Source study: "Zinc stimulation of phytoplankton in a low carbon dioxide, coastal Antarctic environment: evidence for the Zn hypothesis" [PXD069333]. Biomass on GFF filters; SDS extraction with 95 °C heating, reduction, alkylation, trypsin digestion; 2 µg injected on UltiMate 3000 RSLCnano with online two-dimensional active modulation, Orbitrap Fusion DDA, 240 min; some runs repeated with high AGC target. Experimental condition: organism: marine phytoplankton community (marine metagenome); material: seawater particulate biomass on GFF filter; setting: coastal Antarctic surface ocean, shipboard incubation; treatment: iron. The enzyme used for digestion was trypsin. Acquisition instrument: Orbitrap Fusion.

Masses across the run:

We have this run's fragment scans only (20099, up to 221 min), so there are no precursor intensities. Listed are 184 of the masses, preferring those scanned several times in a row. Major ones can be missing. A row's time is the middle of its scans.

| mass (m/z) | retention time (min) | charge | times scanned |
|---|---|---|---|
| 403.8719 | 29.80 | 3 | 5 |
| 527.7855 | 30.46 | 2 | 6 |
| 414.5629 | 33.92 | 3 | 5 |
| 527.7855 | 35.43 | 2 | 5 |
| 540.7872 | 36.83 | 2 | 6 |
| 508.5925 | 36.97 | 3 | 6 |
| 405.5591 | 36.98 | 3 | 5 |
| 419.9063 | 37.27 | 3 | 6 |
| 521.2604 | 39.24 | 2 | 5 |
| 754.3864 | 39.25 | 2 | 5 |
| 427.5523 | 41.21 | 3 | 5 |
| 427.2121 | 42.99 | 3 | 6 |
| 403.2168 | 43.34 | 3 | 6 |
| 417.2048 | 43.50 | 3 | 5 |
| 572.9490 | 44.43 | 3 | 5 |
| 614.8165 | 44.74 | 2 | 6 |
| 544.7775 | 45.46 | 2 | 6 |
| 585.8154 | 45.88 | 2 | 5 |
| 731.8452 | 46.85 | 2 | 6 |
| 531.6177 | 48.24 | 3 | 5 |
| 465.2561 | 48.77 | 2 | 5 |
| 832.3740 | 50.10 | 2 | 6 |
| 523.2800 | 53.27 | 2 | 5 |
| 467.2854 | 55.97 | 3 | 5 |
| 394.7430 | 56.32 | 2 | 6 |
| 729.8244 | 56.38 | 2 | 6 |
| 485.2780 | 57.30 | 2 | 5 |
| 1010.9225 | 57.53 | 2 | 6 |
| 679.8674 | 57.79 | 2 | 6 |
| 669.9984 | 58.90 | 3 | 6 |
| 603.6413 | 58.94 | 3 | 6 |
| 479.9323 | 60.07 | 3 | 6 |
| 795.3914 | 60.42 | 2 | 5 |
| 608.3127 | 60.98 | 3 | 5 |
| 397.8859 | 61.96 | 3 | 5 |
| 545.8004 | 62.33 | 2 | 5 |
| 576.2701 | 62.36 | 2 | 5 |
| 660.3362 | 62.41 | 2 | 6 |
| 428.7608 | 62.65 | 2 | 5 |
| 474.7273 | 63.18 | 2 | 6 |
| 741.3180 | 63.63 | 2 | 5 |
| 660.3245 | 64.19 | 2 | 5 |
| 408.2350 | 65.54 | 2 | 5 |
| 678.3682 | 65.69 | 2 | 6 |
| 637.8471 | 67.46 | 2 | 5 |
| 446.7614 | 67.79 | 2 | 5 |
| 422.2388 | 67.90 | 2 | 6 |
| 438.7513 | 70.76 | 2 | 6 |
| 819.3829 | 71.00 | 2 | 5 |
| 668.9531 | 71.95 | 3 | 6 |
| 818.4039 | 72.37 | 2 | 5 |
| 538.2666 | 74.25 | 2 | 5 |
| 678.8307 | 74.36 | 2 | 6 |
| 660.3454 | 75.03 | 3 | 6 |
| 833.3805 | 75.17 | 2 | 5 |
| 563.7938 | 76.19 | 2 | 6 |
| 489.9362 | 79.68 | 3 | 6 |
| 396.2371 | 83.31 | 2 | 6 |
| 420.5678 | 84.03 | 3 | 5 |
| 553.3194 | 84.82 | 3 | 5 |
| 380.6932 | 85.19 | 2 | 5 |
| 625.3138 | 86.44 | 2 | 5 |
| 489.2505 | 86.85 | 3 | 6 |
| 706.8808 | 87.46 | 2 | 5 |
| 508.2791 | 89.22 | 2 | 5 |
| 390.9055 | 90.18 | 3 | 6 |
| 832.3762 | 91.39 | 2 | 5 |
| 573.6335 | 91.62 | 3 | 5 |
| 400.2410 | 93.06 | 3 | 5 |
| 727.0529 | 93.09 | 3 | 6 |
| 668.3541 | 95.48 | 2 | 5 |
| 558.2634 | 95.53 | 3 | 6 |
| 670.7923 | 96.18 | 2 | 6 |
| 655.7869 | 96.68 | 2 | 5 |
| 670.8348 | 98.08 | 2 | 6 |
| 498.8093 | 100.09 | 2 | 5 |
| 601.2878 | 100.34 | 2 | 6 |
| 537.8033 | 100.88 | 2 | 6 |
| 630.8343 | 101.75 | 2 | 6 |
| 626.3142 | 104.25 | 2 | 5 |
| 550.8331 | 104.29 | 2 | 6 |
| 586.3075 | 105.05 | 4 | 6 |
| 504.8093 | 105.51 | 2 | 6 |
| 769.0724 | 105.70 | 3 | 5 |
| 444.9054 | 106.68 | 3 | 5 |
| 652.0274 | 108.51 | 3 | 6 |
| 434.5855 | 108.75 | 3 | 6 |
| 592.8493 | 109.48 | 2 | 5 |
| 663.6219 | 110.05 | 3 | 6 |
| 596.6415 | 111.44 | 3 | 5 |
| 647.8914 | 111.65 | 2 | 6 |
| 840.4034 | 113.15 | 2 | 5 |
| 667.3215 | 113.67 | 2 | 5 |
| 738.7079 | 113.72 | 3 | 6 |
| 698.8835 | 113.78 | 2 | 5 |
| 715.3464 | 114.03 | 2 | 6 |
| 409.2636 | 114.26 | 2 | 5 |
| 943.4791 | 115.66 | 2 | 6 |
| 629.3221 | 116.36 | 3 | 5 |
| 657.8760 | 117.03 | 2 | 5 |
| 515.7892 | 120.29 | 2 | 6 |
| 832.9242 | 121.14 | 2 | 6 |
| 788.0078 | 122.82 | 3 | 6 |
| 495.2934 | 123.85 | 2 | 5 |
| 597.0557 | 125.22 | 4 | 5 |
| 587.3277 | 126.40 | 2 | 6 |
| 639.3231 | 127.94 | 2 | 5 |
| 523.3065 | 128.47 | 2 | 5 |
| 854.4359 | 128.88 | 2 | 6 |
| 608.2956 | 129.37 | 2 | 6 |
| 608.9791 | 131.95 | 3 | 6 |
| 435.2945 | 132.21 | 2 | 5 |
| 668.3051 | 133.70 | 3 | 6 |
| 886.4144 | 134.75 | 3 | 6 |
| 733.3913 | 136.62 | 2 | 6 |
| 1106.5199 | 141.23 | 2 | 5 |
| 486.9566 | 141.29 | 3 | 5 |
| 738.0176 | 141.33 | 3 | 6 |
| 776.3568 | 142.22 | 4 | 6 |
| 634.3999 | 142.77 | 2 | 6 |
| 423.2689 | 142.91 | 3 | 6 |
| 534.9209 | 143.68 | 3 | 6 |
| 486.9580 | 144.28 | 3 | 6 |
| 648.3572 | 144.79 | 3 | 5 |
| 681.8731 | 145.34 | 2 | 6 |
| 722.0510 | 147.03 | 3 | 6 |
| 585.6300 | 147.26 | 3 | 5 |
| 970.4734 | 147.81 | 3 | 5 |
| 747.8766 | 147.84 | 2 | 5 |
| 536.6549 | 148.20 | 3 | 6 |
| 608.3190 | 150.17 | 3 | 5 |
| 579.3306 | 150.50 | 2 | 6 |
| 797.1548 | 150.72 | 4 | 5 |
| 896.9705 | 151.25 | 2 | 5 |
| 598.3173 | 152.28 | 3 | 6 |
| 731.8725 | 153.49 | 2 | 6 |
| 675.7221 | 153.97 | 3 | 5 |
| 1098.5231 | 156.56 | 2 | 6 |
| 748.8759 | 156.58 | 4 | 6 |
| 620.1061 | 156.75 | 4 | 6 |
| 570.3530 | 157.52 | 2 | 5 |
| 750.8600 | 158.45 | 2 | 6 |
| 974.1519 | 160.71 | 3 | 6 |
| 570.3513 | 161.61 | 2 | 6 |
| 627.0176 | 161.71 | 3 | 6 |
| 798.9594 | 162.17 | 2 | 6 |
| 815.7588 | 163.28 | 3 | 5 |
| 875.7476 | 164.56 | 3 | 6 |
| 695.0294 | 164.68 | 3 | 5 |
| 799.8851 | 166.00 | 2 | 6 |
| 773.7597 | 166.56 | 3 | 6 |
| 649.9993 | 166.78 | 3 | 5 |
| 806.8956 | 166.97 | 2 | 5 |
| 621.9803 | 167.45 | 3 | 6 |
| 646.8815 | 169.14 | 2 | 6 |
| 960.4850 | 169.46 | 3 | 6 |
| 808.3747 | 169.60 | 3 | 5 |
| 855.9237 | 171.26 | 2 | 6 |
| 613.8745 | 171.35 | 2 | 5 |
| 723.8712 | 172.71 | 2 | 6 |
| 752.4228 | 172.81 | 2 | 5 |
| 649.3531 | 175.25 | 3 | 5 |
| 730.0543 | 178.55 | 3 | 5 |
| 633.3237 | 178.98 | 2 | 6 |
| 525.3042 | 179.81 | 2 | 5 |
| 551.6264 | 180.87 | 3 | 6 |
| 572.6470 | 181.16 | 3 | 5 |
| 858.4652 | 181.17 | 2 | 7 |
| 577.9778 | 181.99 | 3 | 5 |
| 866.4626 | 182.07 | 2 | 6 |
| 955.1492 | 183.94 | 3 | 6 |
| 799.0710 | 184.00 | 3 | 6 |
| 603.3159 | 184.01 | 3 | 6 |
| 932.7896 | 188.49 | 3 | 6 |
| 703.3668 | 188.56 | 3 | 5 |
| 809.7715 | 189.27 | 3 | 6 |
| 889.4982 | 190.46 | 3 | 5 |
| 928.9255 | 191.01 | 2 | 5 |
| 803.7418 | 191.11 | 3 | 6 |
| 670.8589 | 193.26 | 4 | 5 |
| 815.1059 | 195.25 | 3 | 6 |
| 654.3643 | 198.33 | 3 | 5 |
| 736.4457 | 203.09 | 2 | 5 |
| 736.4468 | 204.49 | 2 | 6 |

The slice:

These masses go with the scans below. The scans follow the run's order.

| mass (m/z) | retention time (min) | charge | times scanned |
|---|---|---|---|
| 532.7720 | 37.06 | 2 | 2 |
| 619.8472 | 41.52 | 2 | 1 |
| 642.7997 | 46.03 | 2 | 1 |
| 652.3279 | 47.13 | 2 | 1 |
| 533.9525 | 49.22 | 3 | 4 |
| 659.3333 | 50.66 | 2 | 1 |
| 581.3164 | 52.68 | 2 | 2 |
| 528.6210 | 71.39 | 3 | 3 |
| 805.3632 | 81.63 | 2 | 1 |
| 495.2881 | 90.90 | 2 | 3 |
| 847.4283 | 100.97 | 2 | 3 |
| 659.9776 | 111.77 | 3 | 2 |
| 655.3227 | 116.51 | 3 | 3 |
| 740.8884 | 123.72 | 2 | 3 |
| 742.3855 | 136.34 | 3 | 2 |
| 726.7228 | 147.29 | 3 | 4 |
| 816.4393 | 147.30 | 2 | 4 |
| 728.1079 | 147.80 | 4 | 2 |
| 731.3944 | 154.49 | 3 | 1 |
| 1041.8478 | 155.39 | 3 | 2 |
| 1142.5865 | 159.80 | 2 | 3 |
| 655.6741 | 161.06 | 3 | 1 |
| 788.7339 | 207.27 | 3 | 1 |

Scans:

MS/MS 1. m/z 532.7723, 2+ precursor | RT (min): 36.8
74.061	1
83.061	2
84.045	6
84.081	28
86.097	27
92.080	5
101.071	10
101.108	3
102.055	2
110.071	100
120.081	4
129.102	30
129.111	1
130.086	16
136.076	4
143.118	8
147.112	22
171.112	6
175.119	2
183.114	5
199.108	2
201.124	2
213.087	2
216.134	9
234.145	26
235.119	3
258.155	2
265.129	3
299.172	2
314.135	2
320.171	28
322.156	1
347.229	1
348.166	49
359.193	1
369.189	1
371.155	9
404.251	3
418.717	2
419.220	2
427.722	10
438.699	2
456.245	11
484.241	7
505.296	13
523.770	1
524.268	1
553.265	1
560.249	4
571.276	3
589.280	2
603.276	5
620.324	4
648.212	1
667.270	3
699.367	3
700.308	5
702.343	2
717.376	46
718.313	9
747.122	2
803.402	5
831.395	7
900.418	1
First choice: (-17.03)-QVHPDTGISK - 0.99
Peak annotations: 110.071 = imm. H, 348.166 = b(3), 717.376 = y(7), 129.102 = y(1)-H2O, 84.081 = imm. K-NH3, 320.171 = a(3), 86.097 = imm. L/I, 234.145 = y(2), 147.112 = y(1), 130.086 = y(1)-NH3, 505.296 = y(5), 427.722 = y(8)++, 101.071 = imm. Q, 216.134 = y(2)-H2O, 718.313 = b(7), 371.155 = internal-PDTG, 143.118 = internal-GI-CO, 831.395 = b(8), 484.241 = internal-PDTGI, 171.112 = internal-GI, 84.045 = a(1), 803.402 = a(8), 700.308 = b(7)-H2O, 183.114 = a(2), 560.249 = b(5), 620.324 = y(6), 101.108 = imm. K, 235.119 = internal-HP, 699.367 = y(7)-H2O, 404.251 = y(4), 213.087 = internal-PD, 314.135 = internal-PDT, 201.124 = internal-IS, 418.717 = y(8)-H2O++, 900.418 = b(9)-H2O, 359.193 = y(7)++, 524.268 = prec-H2O++ isotope, 347.229 = y(3), 523.770 = prec-H2O++, 74.061 = imm. T

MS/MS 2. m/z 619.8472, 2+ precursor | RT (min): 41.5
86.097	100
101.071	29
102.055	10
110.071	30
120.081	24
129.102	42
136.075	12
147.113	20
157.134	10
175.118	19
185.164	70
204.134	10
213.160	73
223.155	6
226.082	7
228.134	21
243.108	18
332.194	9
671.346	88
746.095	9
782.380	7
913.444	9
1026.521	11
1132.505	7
First choice: IVLNQPGGQGAGK - 0.99
Peak annotations: 86.097 = imm. L/I, 671.346 = y(8), 213.160 = b(2), 185.164 = a(2), 129.102 = y(1)-H2O, 101.071 = imm. Q, 228.134 = internal-LN, 147.113 = y(1), 243.108 = internal-NQ, 204.134 = y(2), 913.444 = y(10), 332.194 = y(4), 782.380 = y(9)-NH3

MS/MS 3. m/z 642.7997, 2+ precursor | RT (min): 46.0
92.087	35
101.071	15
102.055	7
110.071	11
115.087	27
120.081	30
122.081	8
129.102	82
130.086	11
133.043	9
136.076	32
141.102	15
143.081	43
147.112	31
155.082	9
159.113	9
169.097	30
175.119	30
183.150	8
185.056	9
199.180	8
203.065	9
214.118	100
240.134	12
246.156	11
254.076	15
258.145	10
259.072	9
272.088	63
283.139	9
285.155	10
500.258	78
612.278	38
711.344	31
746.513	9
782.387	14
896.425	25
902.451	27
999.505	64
First choice: DSSVNAVC(+71.04)YGAK - 0.70
Peak annotations: 129.102 = y(1)-H2O, 272.088 = b(3)-H2O, 612.278 = y(5), 136.076 = imm. Y, 711.344 = y(6), 147.112 = y(1), 896.425 = y(8), 782.387 = y(7), 130.086 = y(1)-NH3, 285.155 = internal-VNA, 258.145 = y(3)-NH3, 203.065 = b(2), 185.056 = b(2)-H2O

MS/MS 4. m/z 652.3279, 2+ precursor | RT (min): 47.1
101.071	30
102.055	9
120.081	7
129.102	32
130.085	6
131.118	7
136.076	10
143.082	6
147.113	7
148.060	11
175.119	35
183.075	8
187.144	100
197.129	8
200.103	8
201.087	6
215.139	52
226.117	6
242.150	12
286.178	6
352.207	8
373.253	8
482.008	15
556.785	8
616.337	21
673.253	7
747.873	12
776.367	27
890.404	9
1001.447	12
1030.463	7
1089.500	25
First choice: TLAQNC(+57.02)GADVVR - 0.99
Peak annotations: 187.144 = a(2), 215.139 = b(2), 175.119 = y(1), 101.071 = imm. Q, 776.367 = y(7), 1089.500 = y(10), 616.337 = y(6), 1001.447 = y(9)-NH3, 890.404 = y(8), 200.103 = internal-AQ, 373.253 = y(3), 197.129 = b(2)-H2O, 1030.463 = b(10), 286.178 = b(3)

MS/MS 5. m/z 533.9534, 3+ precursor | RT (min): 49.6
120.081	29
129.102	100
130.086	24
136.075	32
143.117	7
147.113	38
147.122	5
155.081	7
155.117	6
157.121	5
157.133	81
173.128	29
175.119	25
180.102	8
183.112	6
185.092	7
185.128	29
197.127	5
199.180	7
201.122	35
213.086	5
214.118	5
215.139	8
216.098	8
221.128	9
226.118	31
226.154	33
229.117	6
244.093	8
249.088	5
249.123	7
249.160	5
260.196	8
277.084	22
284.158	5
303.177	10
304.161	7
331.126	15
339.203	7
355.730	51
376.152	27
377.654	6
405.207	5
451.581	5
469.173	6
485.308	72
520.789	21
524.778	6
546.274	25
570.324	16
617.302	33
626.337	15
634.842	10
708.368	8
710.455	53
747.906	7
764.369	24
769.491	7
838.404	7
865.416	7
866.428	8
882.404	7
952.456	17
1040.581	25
First choice: ALM(+15.99)EVSQDPKPQIK - 0.99
Peak annotations: 129.102 = y(1)-H2O, 157.133 = a(2), 485.308 = y(4), 710.455 = y(6), 355.730 = y(6)++, 147.113 = y(1), 185.128 = b(2), 376.152 = internal-M(+15.99)EV, 1040.581 = y(9), 130.086 = y(1)-NH3, 520.789 = y(9)++, 570.324 = y(10)++, 331.126 = internal-SQD, 626.337 = y(11)-NH3++, 634.842 = y(11)++, 260.196 = y(2), 708.368 = y(12)++, 339.203 = internal-PQI

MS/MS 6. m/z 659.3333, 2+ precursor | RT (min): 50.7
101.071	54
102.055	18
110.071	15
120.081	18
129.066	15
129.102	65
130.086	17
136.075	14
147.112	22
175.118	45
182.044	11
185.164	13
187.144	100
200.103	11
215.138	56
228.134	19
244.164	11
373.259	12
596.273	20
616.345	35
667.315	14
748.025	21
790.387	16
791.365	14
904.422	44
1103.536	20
Relative to scan 4, this peptide measures about 14.01 Da heavier. Shared peaks include scan 4's b(2), y(1), y(3) and y(6). Moved by the same mass: that scan's y(7) to 790.387, y(8) to 904.422, y(10) to 1103.536.
First choice: TLAQNC(+71.04)GADVVR - 0.90
Peak annotations: 187.144 = a(2), 215.138 = b(2), 101.071 = imm. Q, 175.118 = y(1), 904.422 = y(8), 616.345 = y(6), 1103.536 = y(10), 790.387 = y(7), 129.066 = internal-GA, 373.259 = y(3), 200.103 = internal-AQ

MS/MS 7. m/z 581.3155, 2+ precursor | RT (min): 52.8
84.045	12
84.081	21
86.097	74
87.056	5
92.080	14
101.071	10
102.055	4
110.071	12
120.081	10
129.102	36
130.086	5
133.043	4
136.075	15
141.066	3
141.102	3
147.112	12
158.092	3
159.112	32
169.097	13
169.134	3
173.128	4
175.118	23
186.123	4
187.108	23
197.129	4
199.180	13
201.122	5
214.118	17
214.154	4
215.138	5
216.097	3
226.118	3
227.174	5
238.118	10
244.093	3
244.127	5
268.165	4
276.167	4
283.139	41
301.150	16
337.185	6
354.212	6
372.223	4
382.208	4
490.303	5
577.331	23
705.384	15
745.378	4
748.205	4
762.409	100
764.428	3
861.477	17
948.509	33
First choice: GGVSVGQSTLTR - 0.99
Peak annotations: 762.409 = y(7), 86.097 = imm. L/I, 283.139 = b(4)-H2O, 948.509 = y(9), 159.112 = internal-VS-CO, 577.331 = y(5), 187.108 = internal-VS, 175.118 = y(1), 861.477 = y(8), 214.118 = b(3), 301.150 = b(4), 705.384 = y(6), 169.097 = internal-VS-H2O, 84.045 = imm. Q-NH3, 101.071 = imm. Q, 244.127 = internal-GVS, 215.138 = internal-TL, 87.056 = a(2), 490.303 = y(4), 186.123 = a(3), 745.378 = y(7)-NH3, 276.167 = y(2), 382.208 = b(5)-H2O, 372.223 = y(3)-NH3, 197.129 = internal-TL-H2O, 226.118 = internal-GVS-H2O, 216.097 = internal-QS, 158.092 = y(1)-NH3

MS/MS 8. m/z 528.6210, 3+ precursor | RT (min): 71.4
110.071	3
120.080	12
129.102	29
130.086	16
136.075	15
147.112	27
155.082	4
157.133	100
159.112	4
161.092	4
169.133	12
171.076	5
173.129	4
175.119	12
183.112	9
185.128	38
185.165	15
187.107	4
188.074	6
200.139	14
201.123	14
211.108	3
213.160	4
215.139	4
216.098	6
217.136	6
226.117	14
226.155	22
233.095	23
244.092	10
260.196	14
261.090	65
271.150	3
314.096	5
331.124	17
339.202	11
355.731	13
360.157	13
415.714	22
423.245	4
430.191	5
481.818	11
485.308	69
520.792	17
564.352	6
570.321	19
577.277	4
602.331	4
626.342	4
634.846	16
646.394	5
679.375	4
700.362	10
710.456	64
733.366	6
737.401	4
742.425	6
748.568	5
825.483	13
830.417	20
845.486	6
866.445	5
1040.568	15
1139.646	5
Against scan 5, this peptide measures about 16.00 Da lighter. Shared peaks include that scan's y(2), y(4), y(6), y(6)++, y(9), y(9)++, y(10)++ and y(11)++. Shifted by that mass, divided by the ion's charge: that scan's y(12)++ to 700.362.
First choice: ALMEVSQDPKPQIK - 0.99
Peak annotations: 157.133 = a(2), 485.308 = y(4), 261.090 = internal-ME, 710.456 = y(6), 185.128 = b(2), 129.102 = y(1)-H2O, 147.112 = y(1), 233.095 = internal-ME-CO, 226.155 = internal-PK, 570.321 = y(10)++, 520.792 = y(9)++, 331.124 = internal-SQD, 130.086 = y(1)-NH3, 634.846 = y(11)++, 1040.568 = y(9), 260.196 = y(2), 226.117 = internal-PQ, 355.731 = y(6)++, 360.157 = internal-MEV, 825.483 = y(7), 339.202 = internal-PQI, 700.362 = y(12)++, 244.092 = internal-QD, 564.352 = internal-PKPQI, 216.098 = internal-SQ, 430.191 = internal-VSQD, 1139.646 = y(10), 159.112 = internal-VS-CO, 187.107 = internal-VS

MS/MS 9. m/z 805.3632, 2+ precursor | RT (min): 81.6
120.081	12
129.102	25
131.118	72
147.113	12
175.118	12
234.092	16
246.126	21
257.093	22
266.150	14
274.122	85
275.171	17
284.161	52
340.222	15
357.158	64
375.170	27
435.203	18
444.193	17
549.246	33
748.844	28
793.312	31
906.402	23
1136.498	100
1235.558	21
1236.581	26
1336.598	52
First choice: LC(+57.02)TVTELEDNC(+57.02)GAK - 0.99
Peak annotations: 1136.498 = y(10), 274.122 = b(2), 357.158 = b(3)-H2O, 1336.598 = y(12), 549.246 = y(5), 793.312 = y(7), 375.170 = b(3), 129.102 = y(1)-H2O, 906.402 = y(8), 1235.558 = y(11), 246.126 = a(2), 435.203 = y(4), 275.171 = y(3), 147.113 = y(1)

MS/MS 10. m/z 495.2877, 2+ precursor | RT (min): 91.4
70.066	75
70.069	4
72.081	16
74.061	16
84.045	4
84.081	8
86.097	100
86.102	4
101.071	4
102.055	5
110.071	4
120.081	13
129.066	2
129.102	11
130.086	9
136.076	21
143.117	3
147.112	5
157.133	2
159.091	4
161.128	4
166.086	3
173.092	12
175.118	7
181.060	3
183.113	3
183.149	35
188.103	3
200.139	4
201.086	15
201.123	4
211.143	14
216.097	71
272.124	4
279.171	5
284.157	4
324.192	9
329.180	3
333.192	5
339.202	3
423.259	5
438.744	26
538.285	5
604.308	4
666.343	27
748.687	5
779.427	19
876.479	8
First choice: LPLQDIYK - 0.95
Peak annotations: 86.097 = imm. L/I, 70.066 = imm. P, 183.149 = a(2), 666.343 = y(5), 438.744 = y(7)++, 136.076 = imm. Y, 779.427 = y(6), 211.143 = b(2), 129.102 = y(1)-H2O, 130.086 = y(1)-NH3, 84.081 = imm. K-NH3, 876.479 = y(7), 423.259 = y(3), 538.285 = y(4), 147.112 = y(1), 84.045 = imm. Q-NH3, 101.071 = imm. Q, 339.202 = internal-PLQ

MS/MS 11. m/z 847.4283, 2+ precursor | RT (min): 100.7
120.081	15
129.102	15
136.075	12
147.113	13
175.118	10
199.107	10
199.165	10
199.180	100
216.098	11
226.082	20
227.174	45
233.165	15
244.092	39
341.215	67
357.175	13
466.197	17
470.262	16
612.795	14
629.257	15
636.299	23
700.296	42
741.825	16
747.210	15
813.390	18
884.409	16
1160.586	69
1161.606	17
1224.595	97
First choice: IINEPTAAAIAYGM(+15.99)DK - 0.95
Peak annotations: 199.180 = a(2), 1224.595 = y(12), 1160.586 = y(12)-CH4SO, 341.215 = b(3), 227.174 = b(2), 700.296 = y(6), 244.092 = internal-NE, 636.299 = y(6)-CH4SO, 226.082 = internal-NE-H2O, 813.390 = y(7), 466.197 = y(4), 470.262 = b(4), 884.409 = y(8), 629.257 = y(5), 129.102 = y(1)-H2O, 612.795 = y(12)++, 357.175 = internal-INE, 147.113 = y(1), 136.075 = imm. Y, 216.098 = internal-NE-CO, 199.107 = internal-PT

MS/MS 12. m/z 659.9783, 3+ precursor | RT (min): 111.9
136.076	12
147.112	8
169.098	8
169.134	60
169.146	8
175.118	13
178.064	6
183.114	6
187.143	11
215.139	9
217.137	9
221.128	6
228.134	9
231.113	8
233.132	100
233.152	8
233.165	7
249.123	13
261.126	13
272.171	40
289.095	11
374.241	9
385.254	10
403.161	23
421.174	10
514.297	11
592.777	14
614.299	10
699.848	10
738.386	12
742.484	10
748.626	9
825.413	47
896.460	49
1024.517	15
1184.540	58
First choice: M(+15.99)IGDFTIC(+57.02)QASSHELPR - 0.99
Peak annotations: 233.132 = a(2), 1184.540 = y(10), 896.460 = y(8), 825.413 = y(7), 272.171 = y(2), 1024.517 = y(9), 592.777 = y(10)++, 249.123 = internal-FT, 261.126 = b(2), 175.118 = y(1), 738.386 = y(6), 289.095 = internal-C(+57.02)Q, 514.297 = y(4), 187.143 = internal-TI-CO, 385.254 = y(3), 421.174 = internal-GDFT, 699.848 = y(12)++, 215.139 = internal-TI, 231.113 = internal-FT-H2O, 221.128 = internal-FT-CO

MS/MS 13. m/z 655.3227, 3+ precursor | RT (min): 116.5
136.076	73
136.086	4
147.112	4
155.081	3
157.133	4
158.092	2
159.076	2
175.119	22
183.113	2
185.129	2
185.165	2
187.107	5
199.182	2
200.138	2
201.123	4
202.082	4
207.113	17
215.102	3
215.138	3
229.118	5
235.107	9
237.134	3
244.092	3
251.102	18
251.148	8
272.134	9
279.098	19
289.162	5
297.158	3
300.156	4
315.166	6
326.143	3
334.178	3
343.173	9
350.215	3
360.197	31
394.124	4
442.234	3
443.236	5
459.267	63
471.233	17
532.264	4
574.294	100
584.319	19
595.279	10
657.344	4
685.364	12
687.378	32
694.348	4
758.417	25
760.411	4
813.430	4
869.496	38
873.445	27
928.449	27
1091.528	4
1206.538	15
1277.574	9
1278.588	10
First choice: RTGLSTEQM(+15.99)ADAINDGLR - 0.85
Peak annotations: 574.294 = y(5), 687.378 = y(6), 873.445 = b(8), 758.417 = y(7), 175.119 = y(1), 1206.538 = b(11), 1278.588 = b(12) isotope, 1277.574 = b(12), 300.156 = internal-DAI, 158.092 = b(3)++

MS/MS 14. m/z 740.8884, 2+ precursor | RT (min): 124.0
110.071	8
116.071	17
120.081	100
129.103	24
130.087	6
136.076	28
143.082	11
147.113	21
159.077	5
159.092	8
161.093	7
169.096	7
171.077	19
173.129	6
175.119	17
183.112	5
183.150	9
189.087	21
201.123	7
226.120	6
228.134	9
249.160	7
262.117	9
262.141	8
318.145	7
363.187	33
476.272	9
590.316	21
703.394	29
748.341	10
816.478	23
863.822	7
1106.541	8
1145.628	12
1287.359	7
First choice: STFNNTIINITDK - 0.99
Peak annotations: 120.081 = imm. F, 363.187 = y(3), 703.394 = y(6), 129.103 = y(1)-H2O, 816.478 = y(7), 147.113 = y(1), 590.316 = y(5), 189.087 = b(2), 171.077 = b(2)-H2O, 1145.628 = y(10), 476.272 = y(4), 262.117 = internal-FN, 228.134 = internal-IN, 262.141 = y(2), 318.145 = b(3)-H2O, 161.093 = a(2), 130.087 = y(1)-NH3

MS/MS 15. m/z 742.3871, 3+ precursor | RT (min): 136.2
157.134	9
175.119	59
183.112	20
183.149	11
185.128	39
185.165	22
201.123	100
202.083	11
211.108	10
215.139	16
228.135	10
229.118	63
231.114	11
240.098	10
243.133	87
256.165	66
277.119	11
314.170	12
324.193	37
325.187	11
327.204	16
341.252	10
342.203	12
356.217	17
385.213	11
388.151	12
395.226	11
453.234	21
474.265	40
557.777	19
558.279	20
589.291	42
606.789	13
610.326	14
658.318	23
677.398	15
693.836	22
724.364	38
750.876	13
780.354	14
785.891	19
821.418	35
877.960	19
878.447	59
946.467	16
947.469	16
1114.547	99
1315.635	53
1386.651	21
First choice: EVLELAALASNPANKDDAIDR - 0.99
Peak annotations: 201.123 = a(2), 1114.547 = y(10), 243.133 = internal-LE, 256.165 = internal-LAA, 229.118 = b(2), 175.119 = y(1), 1315.635 = y(12), 589.291 = y(5), 474.265 = y(4), 185.128 = internal-LA, 324.193 = b(3)-H2O, 821.418 = y(16)++, 658.318 = y(12)++, 693.836 = y(13)++, 1386.651 = y(13), 453.234 = b(4)-H2O, 558.279 = y(10)++ isotope, 877.960 = y(17)++, 785.891 = y(15)++, 557.777 = y(10)++, 356.217 = internal-LEL, 947.469 = y(8) isotope, 327.204 = internal-AALA, 215.139 = internal-LE-CO, 946.467 = y(8), 342.203 = b(3), 314.170 = internal-ELA, 385.213 = y(3)-H2O, 202.083 = internal-SN, 211.108 = b(2)-H2O, 157.134 = internal-LA-CO

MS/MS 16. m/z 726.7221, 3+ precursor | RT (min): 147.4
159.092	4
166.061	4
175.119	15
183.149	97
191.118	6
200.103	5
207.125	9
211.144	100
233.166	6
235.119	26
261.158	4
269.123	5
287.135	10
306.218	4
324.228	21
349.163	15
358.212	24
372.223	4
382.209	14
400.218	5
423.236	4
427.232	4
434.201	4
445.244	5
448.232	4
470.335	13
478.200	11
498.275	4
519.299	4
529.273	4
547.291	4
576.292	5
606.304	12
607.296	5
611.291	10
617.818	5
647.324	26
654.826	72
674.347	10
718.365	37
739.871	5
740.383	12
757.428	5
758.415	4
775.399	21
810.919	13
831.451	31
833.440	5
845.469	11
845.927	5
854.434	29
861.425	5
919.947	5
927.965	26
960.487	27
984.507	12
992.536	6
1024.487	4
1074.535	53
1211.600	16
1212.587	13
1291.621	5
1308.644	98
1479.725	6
First choice: IPLFSAAGLPHNEIAAQIC(+57.02)R - 0.90; or IPIFSAAGLPHNEIAAQIC(+57.02)R - 0.10
The I/L forms fit the peaks equally well.
Peak annotations, assuming the first: 211.144 = b(2), 1308.644 = y(11), 183.149 = a(2), 654.826 = y(11)++, 1074.535 = y(9), 718.365 = y(6), 831.451 = y(7), 854.434 = y(16)++, 960.487 = y(8), 927.965 = y(17)++, 235.119 = internal-PH, 647.324 = y(5), 358.212 = internal-PLF, 775.399 = y(14)++, 324.228 = b(3), 1211.600 = y(10), 349.163 = internal-PHN, 175.119 = y(1), 810.919 = y(15)++, 606.304 = y(10)++, 984.507 = y(18)++, 674.347 = b(13)++, 287.135 = internal-SAAG, 207.125 = internal-PH-CO, 233.166 = internal-LF-CO, 757.428 = b(8), 845.927 = y(16)-NH3++, 445.244 = internal-PLFS, 576.292 = y(4), 1291.621 = y(11)-NH3, 739.871 = y(13)++, 200.103 = internal-AQ, 261.158 = internal-LF, 448.232 = y(3), 306.218 = b(3)-H2O

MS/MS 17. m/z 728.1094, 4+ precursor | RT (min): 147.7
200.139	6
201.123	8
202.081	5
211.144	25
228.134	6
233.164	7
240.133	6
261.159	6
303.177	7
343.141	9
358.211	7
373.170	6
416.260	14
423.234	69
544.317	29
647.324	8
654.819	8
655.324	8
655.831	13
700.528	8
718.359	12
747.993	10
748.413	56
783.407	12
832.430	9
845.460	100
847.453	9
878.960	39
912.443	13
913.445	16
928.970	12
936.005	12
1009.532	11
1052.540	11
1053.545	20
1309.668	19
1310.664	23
First choice: GVESC(+57.02)C(+57.02)LSFIVQRPTSNEPGFQLQR - 0.90
Peak annotations: 845.460 = y(7), 423.234 = y(7)++, 748.413 = y(6), 878.960 = y(15)++, 544.317 = y(4), 416.260 = y(3), 1052.540 = y(18)++, 201.123 = internal-LS, 303.177 = y(2), 233.164 = internal-FI-CO, 228.134 = internal-VQ, 373.170 = b(4), 261.159 = internal-FI, 200.139 = internal-VQ-CO, 202.081 = internal-SN

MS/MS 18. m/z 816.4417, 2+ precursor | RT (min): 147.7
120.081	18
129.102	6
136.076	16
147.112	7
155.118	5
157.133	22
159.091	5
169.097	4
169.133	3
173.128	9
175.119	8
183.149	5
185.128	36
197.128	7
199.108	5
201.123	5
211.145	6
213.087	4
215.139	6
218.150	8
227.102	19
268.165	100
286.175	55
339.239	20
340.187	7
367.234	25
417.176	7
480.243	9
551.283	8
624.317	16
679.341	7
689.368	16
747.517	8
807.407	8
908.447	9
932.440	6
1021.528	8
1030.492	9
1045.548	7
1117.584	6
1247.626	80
First choice: ALTVPELTQQAFDAK - 0.75
Peak annotations: 268.165 = b(3)-H2O, 1247.626 = y(11), 286.175 = b(3), 185.128 = b(2), 367.234 = b(4)-H2O, 157.133 = a(2), 227.102 = internal-PE, 120.081 = imm. F, 624.317 = y(11)++, 480.243 = y(4), 908.447 = y(8), 218.150 = y(2), 551.283 = y(5), 807.407 = y(7), 1021.528 = y(9), 679.341 = y(6), 197.128 = internal-VP, 147.112 = y(1), 340.187 = internal-PEL, 129.102 = y(1)-H2O, 215.139 = internal-LT, 201.123 = y(2)-NH3, 199.108 = internal-PE-CO, 169.133 = internal-VP-CO

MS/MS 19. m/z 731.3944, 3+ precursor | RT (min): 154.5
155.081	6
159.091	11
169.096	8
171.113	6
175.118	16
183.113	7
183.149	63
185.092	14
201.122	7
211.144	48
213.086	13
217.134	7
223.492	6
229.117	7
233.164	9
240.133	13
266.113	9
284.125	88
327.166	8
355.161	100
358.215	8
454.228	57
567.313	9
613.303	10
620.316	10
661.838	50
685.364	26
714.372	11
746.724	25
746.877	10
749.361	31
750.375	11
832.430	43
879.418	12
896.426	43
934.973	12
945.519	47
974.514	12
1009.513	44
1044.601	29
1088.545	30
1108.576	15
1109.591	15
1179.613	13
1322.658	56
First choice: IPLFSAAGLPHNE(+14.02)IAAQIC(+57.02)R - 0.20; or IPIFSAAGLPHNE(+14.02)IAAQIC(+57.02)R - 0.20
The I/L forms fit the peaks equally well.
Peak annotations, assuming the first: 183.149 = a(2), 1322.658 = y(11), 661.838 = y(11)++, 211.144 = b(2), 1009.513 = b(19)++, 1088.545 = y(9), 175.118 = y(1), 974.514 = y(8), 934.973 = y(17)++, 746.877 = y(13)++, 613.303 = y(10)++

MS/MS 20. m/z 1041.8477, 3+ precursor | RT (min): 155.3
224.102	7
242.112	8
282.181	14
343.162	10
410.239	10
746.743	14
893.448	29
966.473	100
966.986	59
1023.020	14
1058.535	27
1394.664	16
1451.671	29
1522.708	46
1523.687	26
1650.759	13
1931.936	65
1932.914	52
First choice: GTTTGYDQAIALPALQAGGDESLFNENNKK - 0.90
Peak annotations: 966.473 = y(18)++, 1931.936 = y(18), 1522.708 = y(14), 893.448 = y(7), 1451.671 = y(13), 1058.535 = y(20)++, 1394.664 = y(12), 1023.020 = y(19)++, 282.181 = internal-ALP, 1650.759 = y(15), 343.162 = b(4)-H2O, 410.239 = internal-PALQ, 242.112 = b(3)-H2O

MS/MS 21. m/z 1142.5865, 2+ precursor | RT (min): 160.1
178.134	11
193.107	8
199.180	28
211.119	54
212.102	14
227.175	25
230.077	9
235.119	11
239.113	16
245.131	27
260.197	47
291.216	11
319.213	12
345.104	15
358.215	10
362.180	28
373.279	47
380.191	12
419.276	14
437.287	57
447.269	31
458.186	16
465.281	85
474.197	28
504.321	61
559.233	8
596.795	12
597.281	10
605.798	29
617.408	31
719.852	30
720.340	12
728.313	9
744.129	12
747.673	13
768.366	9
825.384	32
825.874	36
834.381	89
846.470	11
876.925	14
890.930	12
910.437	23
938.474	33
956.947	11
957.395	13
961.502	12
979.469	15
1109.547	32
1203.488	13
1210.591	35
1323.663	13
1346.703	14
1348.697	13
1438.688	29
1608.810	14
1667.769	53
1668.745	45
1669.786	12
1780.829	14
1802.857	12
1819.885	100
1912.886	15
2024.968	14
First choice: IITHPNFNGNTLDNDIMLIK selected as M+1 - 0.90
Peak annotations: 465.281 = b(4), 504.321 = y(4), 437.287 = a(4), 260.197 = y(2), 373.279 = y(3), 825.384 = b(15)-NH3++, 447.269 = b(4)-H2O, 617.408 = y(5), 199.180 = a(2), 227.175 = b(2), 458.186 = internal-LDND, 345.104 = internal-DND, 1346.703 = y(12), 961.502 = y(8), 596.795 = b(11)-NH3++, 846.470 = y(7), 358.215 = internal-IML

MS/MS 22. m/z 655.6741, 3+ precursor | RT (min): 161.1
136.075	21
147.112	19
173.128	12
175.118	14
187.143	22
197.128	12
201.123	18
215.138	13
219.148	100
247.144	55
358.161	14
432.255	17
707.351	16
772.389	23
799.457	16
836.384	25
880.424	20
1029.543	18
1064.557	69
First choice: YFIKTIPSNEYDTFVK - 0.75
Peak annotations: 772.389 = y(6), 136.075 = imm. Y, 147.112 = y(1), 432.255 = b(7)++, 707.351 = y(12)++, 197.128 = y(3)++

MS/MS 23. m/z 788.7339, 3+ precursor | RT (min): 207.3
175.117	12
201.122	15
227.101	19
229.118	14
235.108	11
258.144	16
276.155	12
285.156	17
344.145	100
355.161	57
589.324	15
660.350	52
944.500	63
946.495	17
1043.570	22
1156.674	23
First choice: LDDIPEQSFYLVGNLAEAIEK - 0.90
Peak annotations: 344.145 = b(3), 944.500 = y(9), 355.161 = internal-PEQ, 660.350 = y(6), 1156.674 = y(11), 1043.570 = y(10), 227.101 = internal-PE, 285.156 = internal-GNL, 258.144 = y(2)-H2O, 589.324 = y(5), 201.122 = a(2), 229.118 = b(2), 276.155 = y(2), 235.108 = internal-SF

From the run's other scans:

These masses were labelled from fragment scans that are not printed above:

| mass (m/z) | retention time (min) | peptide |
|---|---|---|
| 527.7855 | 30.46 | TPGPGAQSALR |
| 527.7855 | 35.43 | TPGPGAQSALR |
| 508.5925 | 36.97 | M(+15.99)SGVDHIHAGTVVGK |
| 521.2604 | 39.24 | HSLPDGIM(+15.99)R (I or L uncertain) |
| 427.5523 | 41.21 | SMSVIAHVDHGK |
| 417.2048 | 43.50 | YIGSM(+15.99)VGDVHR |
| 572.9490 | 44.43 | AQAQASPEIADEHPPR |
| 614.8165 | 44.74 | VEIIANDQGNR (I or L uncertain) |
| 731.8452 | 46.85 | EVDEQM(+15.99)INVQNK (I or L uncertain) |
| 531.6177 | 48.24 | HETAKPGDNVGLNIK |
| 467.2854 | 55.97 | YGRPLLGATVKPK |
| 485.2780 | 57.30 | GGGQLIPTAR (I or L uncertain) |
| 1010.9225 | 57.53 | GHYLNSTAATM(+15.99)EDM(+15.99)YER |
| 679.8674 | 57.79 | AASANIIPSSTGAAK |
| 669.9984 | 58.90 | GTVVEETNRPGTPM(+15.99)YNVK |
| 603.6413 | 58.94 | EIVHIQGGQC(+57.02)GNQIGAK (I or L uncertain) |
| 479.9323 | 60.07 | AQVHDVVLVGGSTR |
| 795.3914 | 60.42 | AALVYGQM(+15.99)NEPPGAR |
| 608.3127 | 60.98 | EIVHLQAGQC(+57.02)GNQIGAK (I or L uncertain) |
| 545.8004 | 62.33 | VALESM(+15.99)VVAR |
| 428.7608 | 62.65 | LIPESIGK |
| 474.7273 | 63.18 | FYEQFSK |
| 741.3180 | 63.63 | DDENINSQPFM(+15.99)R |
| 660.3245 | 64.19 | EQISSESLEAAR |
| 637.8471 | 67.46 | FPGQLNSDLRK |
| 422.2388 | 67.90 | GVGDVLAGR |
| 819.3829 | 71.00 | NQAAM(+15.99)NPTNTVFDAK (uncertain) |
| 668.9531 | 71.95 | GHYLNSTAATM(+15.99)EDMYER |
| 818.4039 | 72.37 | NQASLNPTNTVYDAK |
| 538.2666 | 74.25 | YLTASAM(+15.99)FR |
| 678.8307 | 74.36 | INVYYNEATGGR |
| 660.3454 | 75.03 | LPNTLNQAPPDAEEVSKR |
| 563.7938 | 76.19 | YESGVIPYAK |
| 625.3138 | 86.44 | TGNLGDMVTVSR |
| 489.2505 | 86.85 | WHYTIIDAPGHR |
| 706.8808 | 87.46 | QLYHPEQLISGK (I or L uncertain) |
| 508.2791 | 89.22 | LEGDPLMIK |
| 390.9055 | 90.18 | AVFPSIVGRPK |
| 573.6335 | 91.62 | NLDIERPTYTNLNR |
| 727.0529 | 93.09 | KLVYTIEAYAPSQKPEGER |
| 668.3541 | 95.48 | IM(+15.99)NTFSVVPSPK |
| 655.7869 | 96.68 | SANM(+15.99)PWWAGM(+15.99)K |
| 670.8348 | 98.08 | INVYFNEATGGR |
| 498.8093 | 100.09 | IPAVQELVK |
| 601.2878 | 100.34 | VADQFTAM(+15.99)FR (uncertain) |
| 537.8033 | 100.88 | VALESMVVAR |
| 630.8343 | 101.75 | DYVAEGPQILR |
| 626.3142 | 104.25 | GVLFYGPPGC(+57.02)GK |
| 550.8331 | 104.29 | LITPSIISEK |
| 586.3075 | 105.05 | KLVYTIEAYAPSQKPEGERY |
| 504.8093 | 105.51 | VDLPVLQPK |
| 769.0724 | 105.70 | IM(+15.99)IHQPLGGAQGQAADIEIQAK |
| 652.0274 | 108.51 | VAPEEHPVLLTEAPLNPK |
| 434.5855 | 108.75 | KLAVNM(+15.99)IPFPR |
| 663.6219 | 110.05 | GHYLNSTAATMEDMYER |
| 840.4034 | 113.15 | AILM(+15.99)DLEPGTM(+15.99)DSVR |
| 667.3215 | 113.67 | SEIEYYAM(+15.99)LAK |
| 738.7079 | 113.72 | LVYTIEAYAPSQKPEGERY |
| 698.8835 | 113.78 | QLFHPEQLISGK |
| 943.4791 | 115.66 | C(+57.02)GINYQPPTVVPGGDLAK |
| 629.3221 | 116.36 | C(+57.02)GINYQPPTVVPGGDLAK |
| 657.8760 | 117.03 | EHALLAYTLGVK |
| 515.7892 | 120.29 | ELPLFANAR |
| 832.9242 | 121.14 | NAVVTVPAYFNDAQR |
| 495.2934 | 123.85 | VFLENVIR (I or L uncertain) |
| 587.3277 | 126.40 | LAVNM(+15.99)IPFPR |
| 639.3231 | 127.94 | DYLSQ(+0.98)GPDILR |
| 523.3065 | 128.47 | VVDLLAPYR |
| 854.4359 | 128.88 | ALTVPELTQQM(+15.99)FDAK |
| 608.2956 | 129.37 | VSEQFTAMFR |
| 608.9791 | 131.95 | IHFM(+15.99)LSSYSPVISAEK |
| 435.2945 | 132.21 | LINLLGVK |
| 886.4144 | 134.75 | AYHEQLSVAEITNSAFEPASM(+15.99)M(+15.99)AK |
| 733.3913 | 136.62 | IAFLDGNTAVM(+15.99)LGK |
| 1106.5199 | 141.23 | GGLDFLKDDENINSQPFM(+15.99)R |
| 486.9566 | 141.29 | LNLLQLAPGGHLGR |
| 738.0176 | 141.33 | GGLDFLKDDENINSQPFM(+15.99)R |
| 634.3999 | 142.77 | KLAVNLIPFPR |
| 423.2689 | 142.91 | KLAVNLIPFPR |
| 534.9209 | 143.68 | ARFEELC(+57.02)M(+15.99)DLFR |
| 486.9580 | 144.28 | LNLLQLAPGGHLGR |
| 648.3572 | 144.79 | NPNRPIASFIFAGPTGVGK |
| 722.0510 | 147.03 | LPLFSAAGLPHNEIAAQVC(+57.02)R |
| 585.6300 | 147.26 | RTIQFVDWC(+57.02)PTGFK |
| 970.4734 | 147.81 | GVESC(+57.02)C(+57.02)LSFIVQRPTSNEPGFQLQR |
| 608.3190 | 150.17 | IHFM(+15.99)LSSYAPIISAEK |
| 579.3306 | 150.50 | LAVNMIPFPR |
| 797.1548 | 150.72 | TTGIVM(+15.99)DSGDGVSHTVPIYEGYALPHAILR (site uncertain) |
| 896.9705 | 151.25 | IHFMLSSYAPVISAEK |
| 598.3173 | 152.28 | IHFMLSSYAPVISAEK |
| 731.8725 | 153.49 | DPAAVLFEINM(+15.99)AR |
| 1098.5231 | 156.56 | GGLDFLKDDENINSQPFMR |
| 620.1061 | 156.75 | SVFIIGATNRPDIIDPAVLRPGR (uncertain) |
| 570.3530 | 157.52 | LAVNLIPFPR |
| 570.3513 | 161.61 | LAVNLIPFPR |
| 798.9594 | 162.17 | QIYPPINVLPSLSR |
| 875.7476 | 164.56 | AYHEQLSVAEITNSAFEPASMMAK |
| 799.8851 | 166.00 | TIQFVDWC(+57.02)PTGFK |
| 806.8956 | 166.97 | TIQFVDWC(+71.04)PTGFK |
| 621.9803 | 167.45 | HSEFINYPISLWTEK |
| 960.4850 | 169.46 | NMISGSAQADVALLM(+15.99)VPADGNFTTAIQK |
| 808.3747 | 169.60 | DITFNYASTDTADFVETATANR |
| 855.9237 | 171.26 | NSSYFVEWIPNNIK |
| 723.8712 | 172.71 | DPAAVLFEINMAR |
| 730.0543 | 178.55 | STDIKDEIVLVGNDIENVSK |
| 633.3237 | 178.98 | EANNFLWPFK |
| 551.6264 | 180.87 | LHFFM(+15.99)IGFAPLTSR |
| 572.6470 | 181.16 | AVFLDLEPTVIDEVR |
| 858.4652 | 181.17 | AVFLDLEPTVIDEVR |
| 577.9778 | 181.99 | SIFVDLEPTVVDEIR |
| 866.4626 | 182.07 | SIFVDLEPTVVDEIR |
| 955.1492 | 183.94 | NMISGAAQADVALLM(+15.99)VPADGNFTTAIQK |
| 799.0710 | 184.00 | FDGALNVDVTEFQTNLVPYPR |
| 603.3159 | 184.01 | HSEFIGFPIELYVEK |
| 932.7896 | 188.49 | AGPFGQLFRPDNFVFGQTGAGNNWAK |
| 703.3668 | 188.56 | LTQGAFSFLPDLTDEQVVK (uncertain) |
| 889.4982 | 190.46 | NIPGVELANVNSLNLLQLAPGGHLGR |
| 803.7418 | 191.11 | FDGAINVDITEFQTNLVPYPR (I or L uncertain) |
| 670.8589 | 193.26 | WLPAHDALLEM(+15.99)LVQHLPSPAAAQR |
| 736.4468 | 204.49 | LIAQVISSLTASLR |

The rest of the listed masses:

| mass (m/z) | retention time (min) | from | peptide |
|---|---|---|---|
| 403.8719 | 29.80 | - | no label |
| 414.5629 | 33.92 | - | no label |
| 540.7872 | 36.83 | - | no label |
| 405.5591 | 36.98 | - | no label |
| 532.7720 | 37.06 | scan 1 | (-17.03)-QVHPDTGISK |
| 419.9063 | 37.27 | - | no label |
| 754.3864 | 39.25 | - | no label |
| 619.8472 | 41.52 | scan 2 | IVLNQPGGQGAGK |
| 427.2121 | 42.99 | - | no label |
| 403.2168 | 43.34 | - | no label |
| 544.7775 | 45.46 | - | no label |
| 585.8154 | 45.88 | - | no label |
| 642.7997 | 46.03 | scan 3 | DSSVNAVC(+71.04)YGAK (uncertain) |
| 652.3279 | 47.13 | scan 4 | TLAQNC(+57.02)GADVVR |
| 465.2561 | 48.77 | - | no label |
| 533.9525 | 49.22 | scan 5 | ALM(+15.99)EVSQDPKPQIK |
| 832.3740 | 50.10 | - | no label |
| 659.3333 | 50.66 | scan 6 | TLAQNC(+71.04)GADVVR |
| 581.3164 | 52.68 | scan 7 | GGVSVGQSTLTR |
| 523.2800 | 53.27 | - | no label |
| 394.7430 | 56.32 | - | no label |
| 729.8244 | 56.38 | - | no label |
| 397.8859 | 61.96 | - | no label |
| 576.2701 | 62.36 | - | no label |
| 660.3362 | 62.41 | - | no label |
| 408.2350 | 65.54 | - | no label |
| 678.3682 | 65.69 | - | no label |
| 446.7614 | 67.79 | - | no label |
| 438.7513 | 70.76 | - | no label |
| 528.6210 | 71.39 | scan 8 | ALMEVSQDPKPQIK |
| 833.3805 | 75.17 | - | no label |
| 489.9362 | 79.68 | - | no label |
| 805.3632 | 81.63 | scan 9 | LC(+57.02)TVTELEDNC(+57.02)GAK |
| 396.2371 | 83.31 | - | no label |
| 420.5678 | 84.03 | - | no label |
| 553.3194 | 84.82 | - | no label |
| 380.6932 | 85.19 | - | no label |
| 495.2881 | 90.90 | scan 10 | LPLQDIYK |
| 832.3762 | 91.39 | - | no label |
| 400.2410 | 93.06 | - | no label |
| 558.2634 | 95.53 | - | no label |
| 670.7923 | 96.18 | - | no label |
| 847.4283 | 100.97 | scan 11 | IINEPTAAAIAYGM(+15.99)DK |
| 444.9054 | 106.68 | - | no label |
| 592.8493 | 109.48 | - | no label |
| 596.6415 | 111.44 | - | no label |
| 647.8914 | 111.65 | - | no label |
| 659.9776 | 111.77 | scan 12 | M(+15.99)IGDFTIC(+57.02)QASSHELPR |
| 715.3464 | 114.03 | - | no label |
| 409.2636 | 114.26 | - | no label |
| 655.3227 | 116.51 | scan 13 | RTGLSTEQM(+15.99)ADAINDGLR |
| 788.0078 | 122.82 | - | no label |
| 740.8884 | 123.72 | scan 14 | STFNNTIINITDK |
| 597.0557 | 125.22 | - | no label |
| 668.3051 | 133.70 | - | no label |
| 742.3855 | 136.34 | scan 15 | EVLELAALASNPANKDDAIDR |
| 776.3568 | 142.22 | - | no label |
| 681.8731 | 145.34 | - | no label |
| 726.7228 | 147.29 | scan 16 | IPLFSAAGLPHNEIAAQIC(+57.02)R |
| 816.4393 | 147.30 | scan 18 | ALTVPELTQQAFDAK (uncertain) |
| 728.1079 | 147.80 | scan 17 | GVESC(+57.02)C(+57.02)LSFIVQRPTSNEPGFQLQR |
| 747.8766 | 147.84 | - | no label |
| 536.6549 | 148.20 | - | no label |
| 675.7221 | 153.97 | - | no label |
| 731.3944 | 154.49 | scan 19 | IPLFSAAGLPHNE(+14.02)IAAQIC(+57.02)R (only a guess) |
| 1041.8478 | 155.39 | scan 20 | GTTTGYDQAIALPALQAGGDESLFNENNKK |
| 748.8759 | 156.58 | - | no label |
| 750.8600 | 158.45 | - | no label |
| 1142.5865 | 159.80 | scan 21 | IITHPNFNGNTLDNDIMLIK selected as M+1 |
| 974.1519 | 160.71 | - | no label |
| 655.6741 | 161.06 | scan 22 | YFIKTIPSNEYDTFVK (uncertain) |
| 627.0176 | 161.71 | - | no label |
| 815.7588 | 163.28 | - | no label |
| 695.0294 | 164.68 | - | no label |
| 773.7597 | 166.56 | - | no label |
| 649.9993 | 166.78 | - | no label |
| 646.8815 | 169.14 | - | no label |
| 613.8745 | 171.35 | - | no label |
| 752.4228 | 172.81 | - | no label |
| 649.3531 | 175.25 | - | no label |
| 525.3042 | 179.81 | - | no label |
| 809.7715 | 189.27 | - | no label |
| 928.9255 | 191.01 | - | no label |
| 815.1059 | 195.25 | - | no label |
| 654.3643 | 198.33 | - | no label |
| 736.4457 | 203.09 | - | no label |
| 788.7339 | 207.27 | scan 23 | LDDIPEQSFYLVGNLAEAIEK |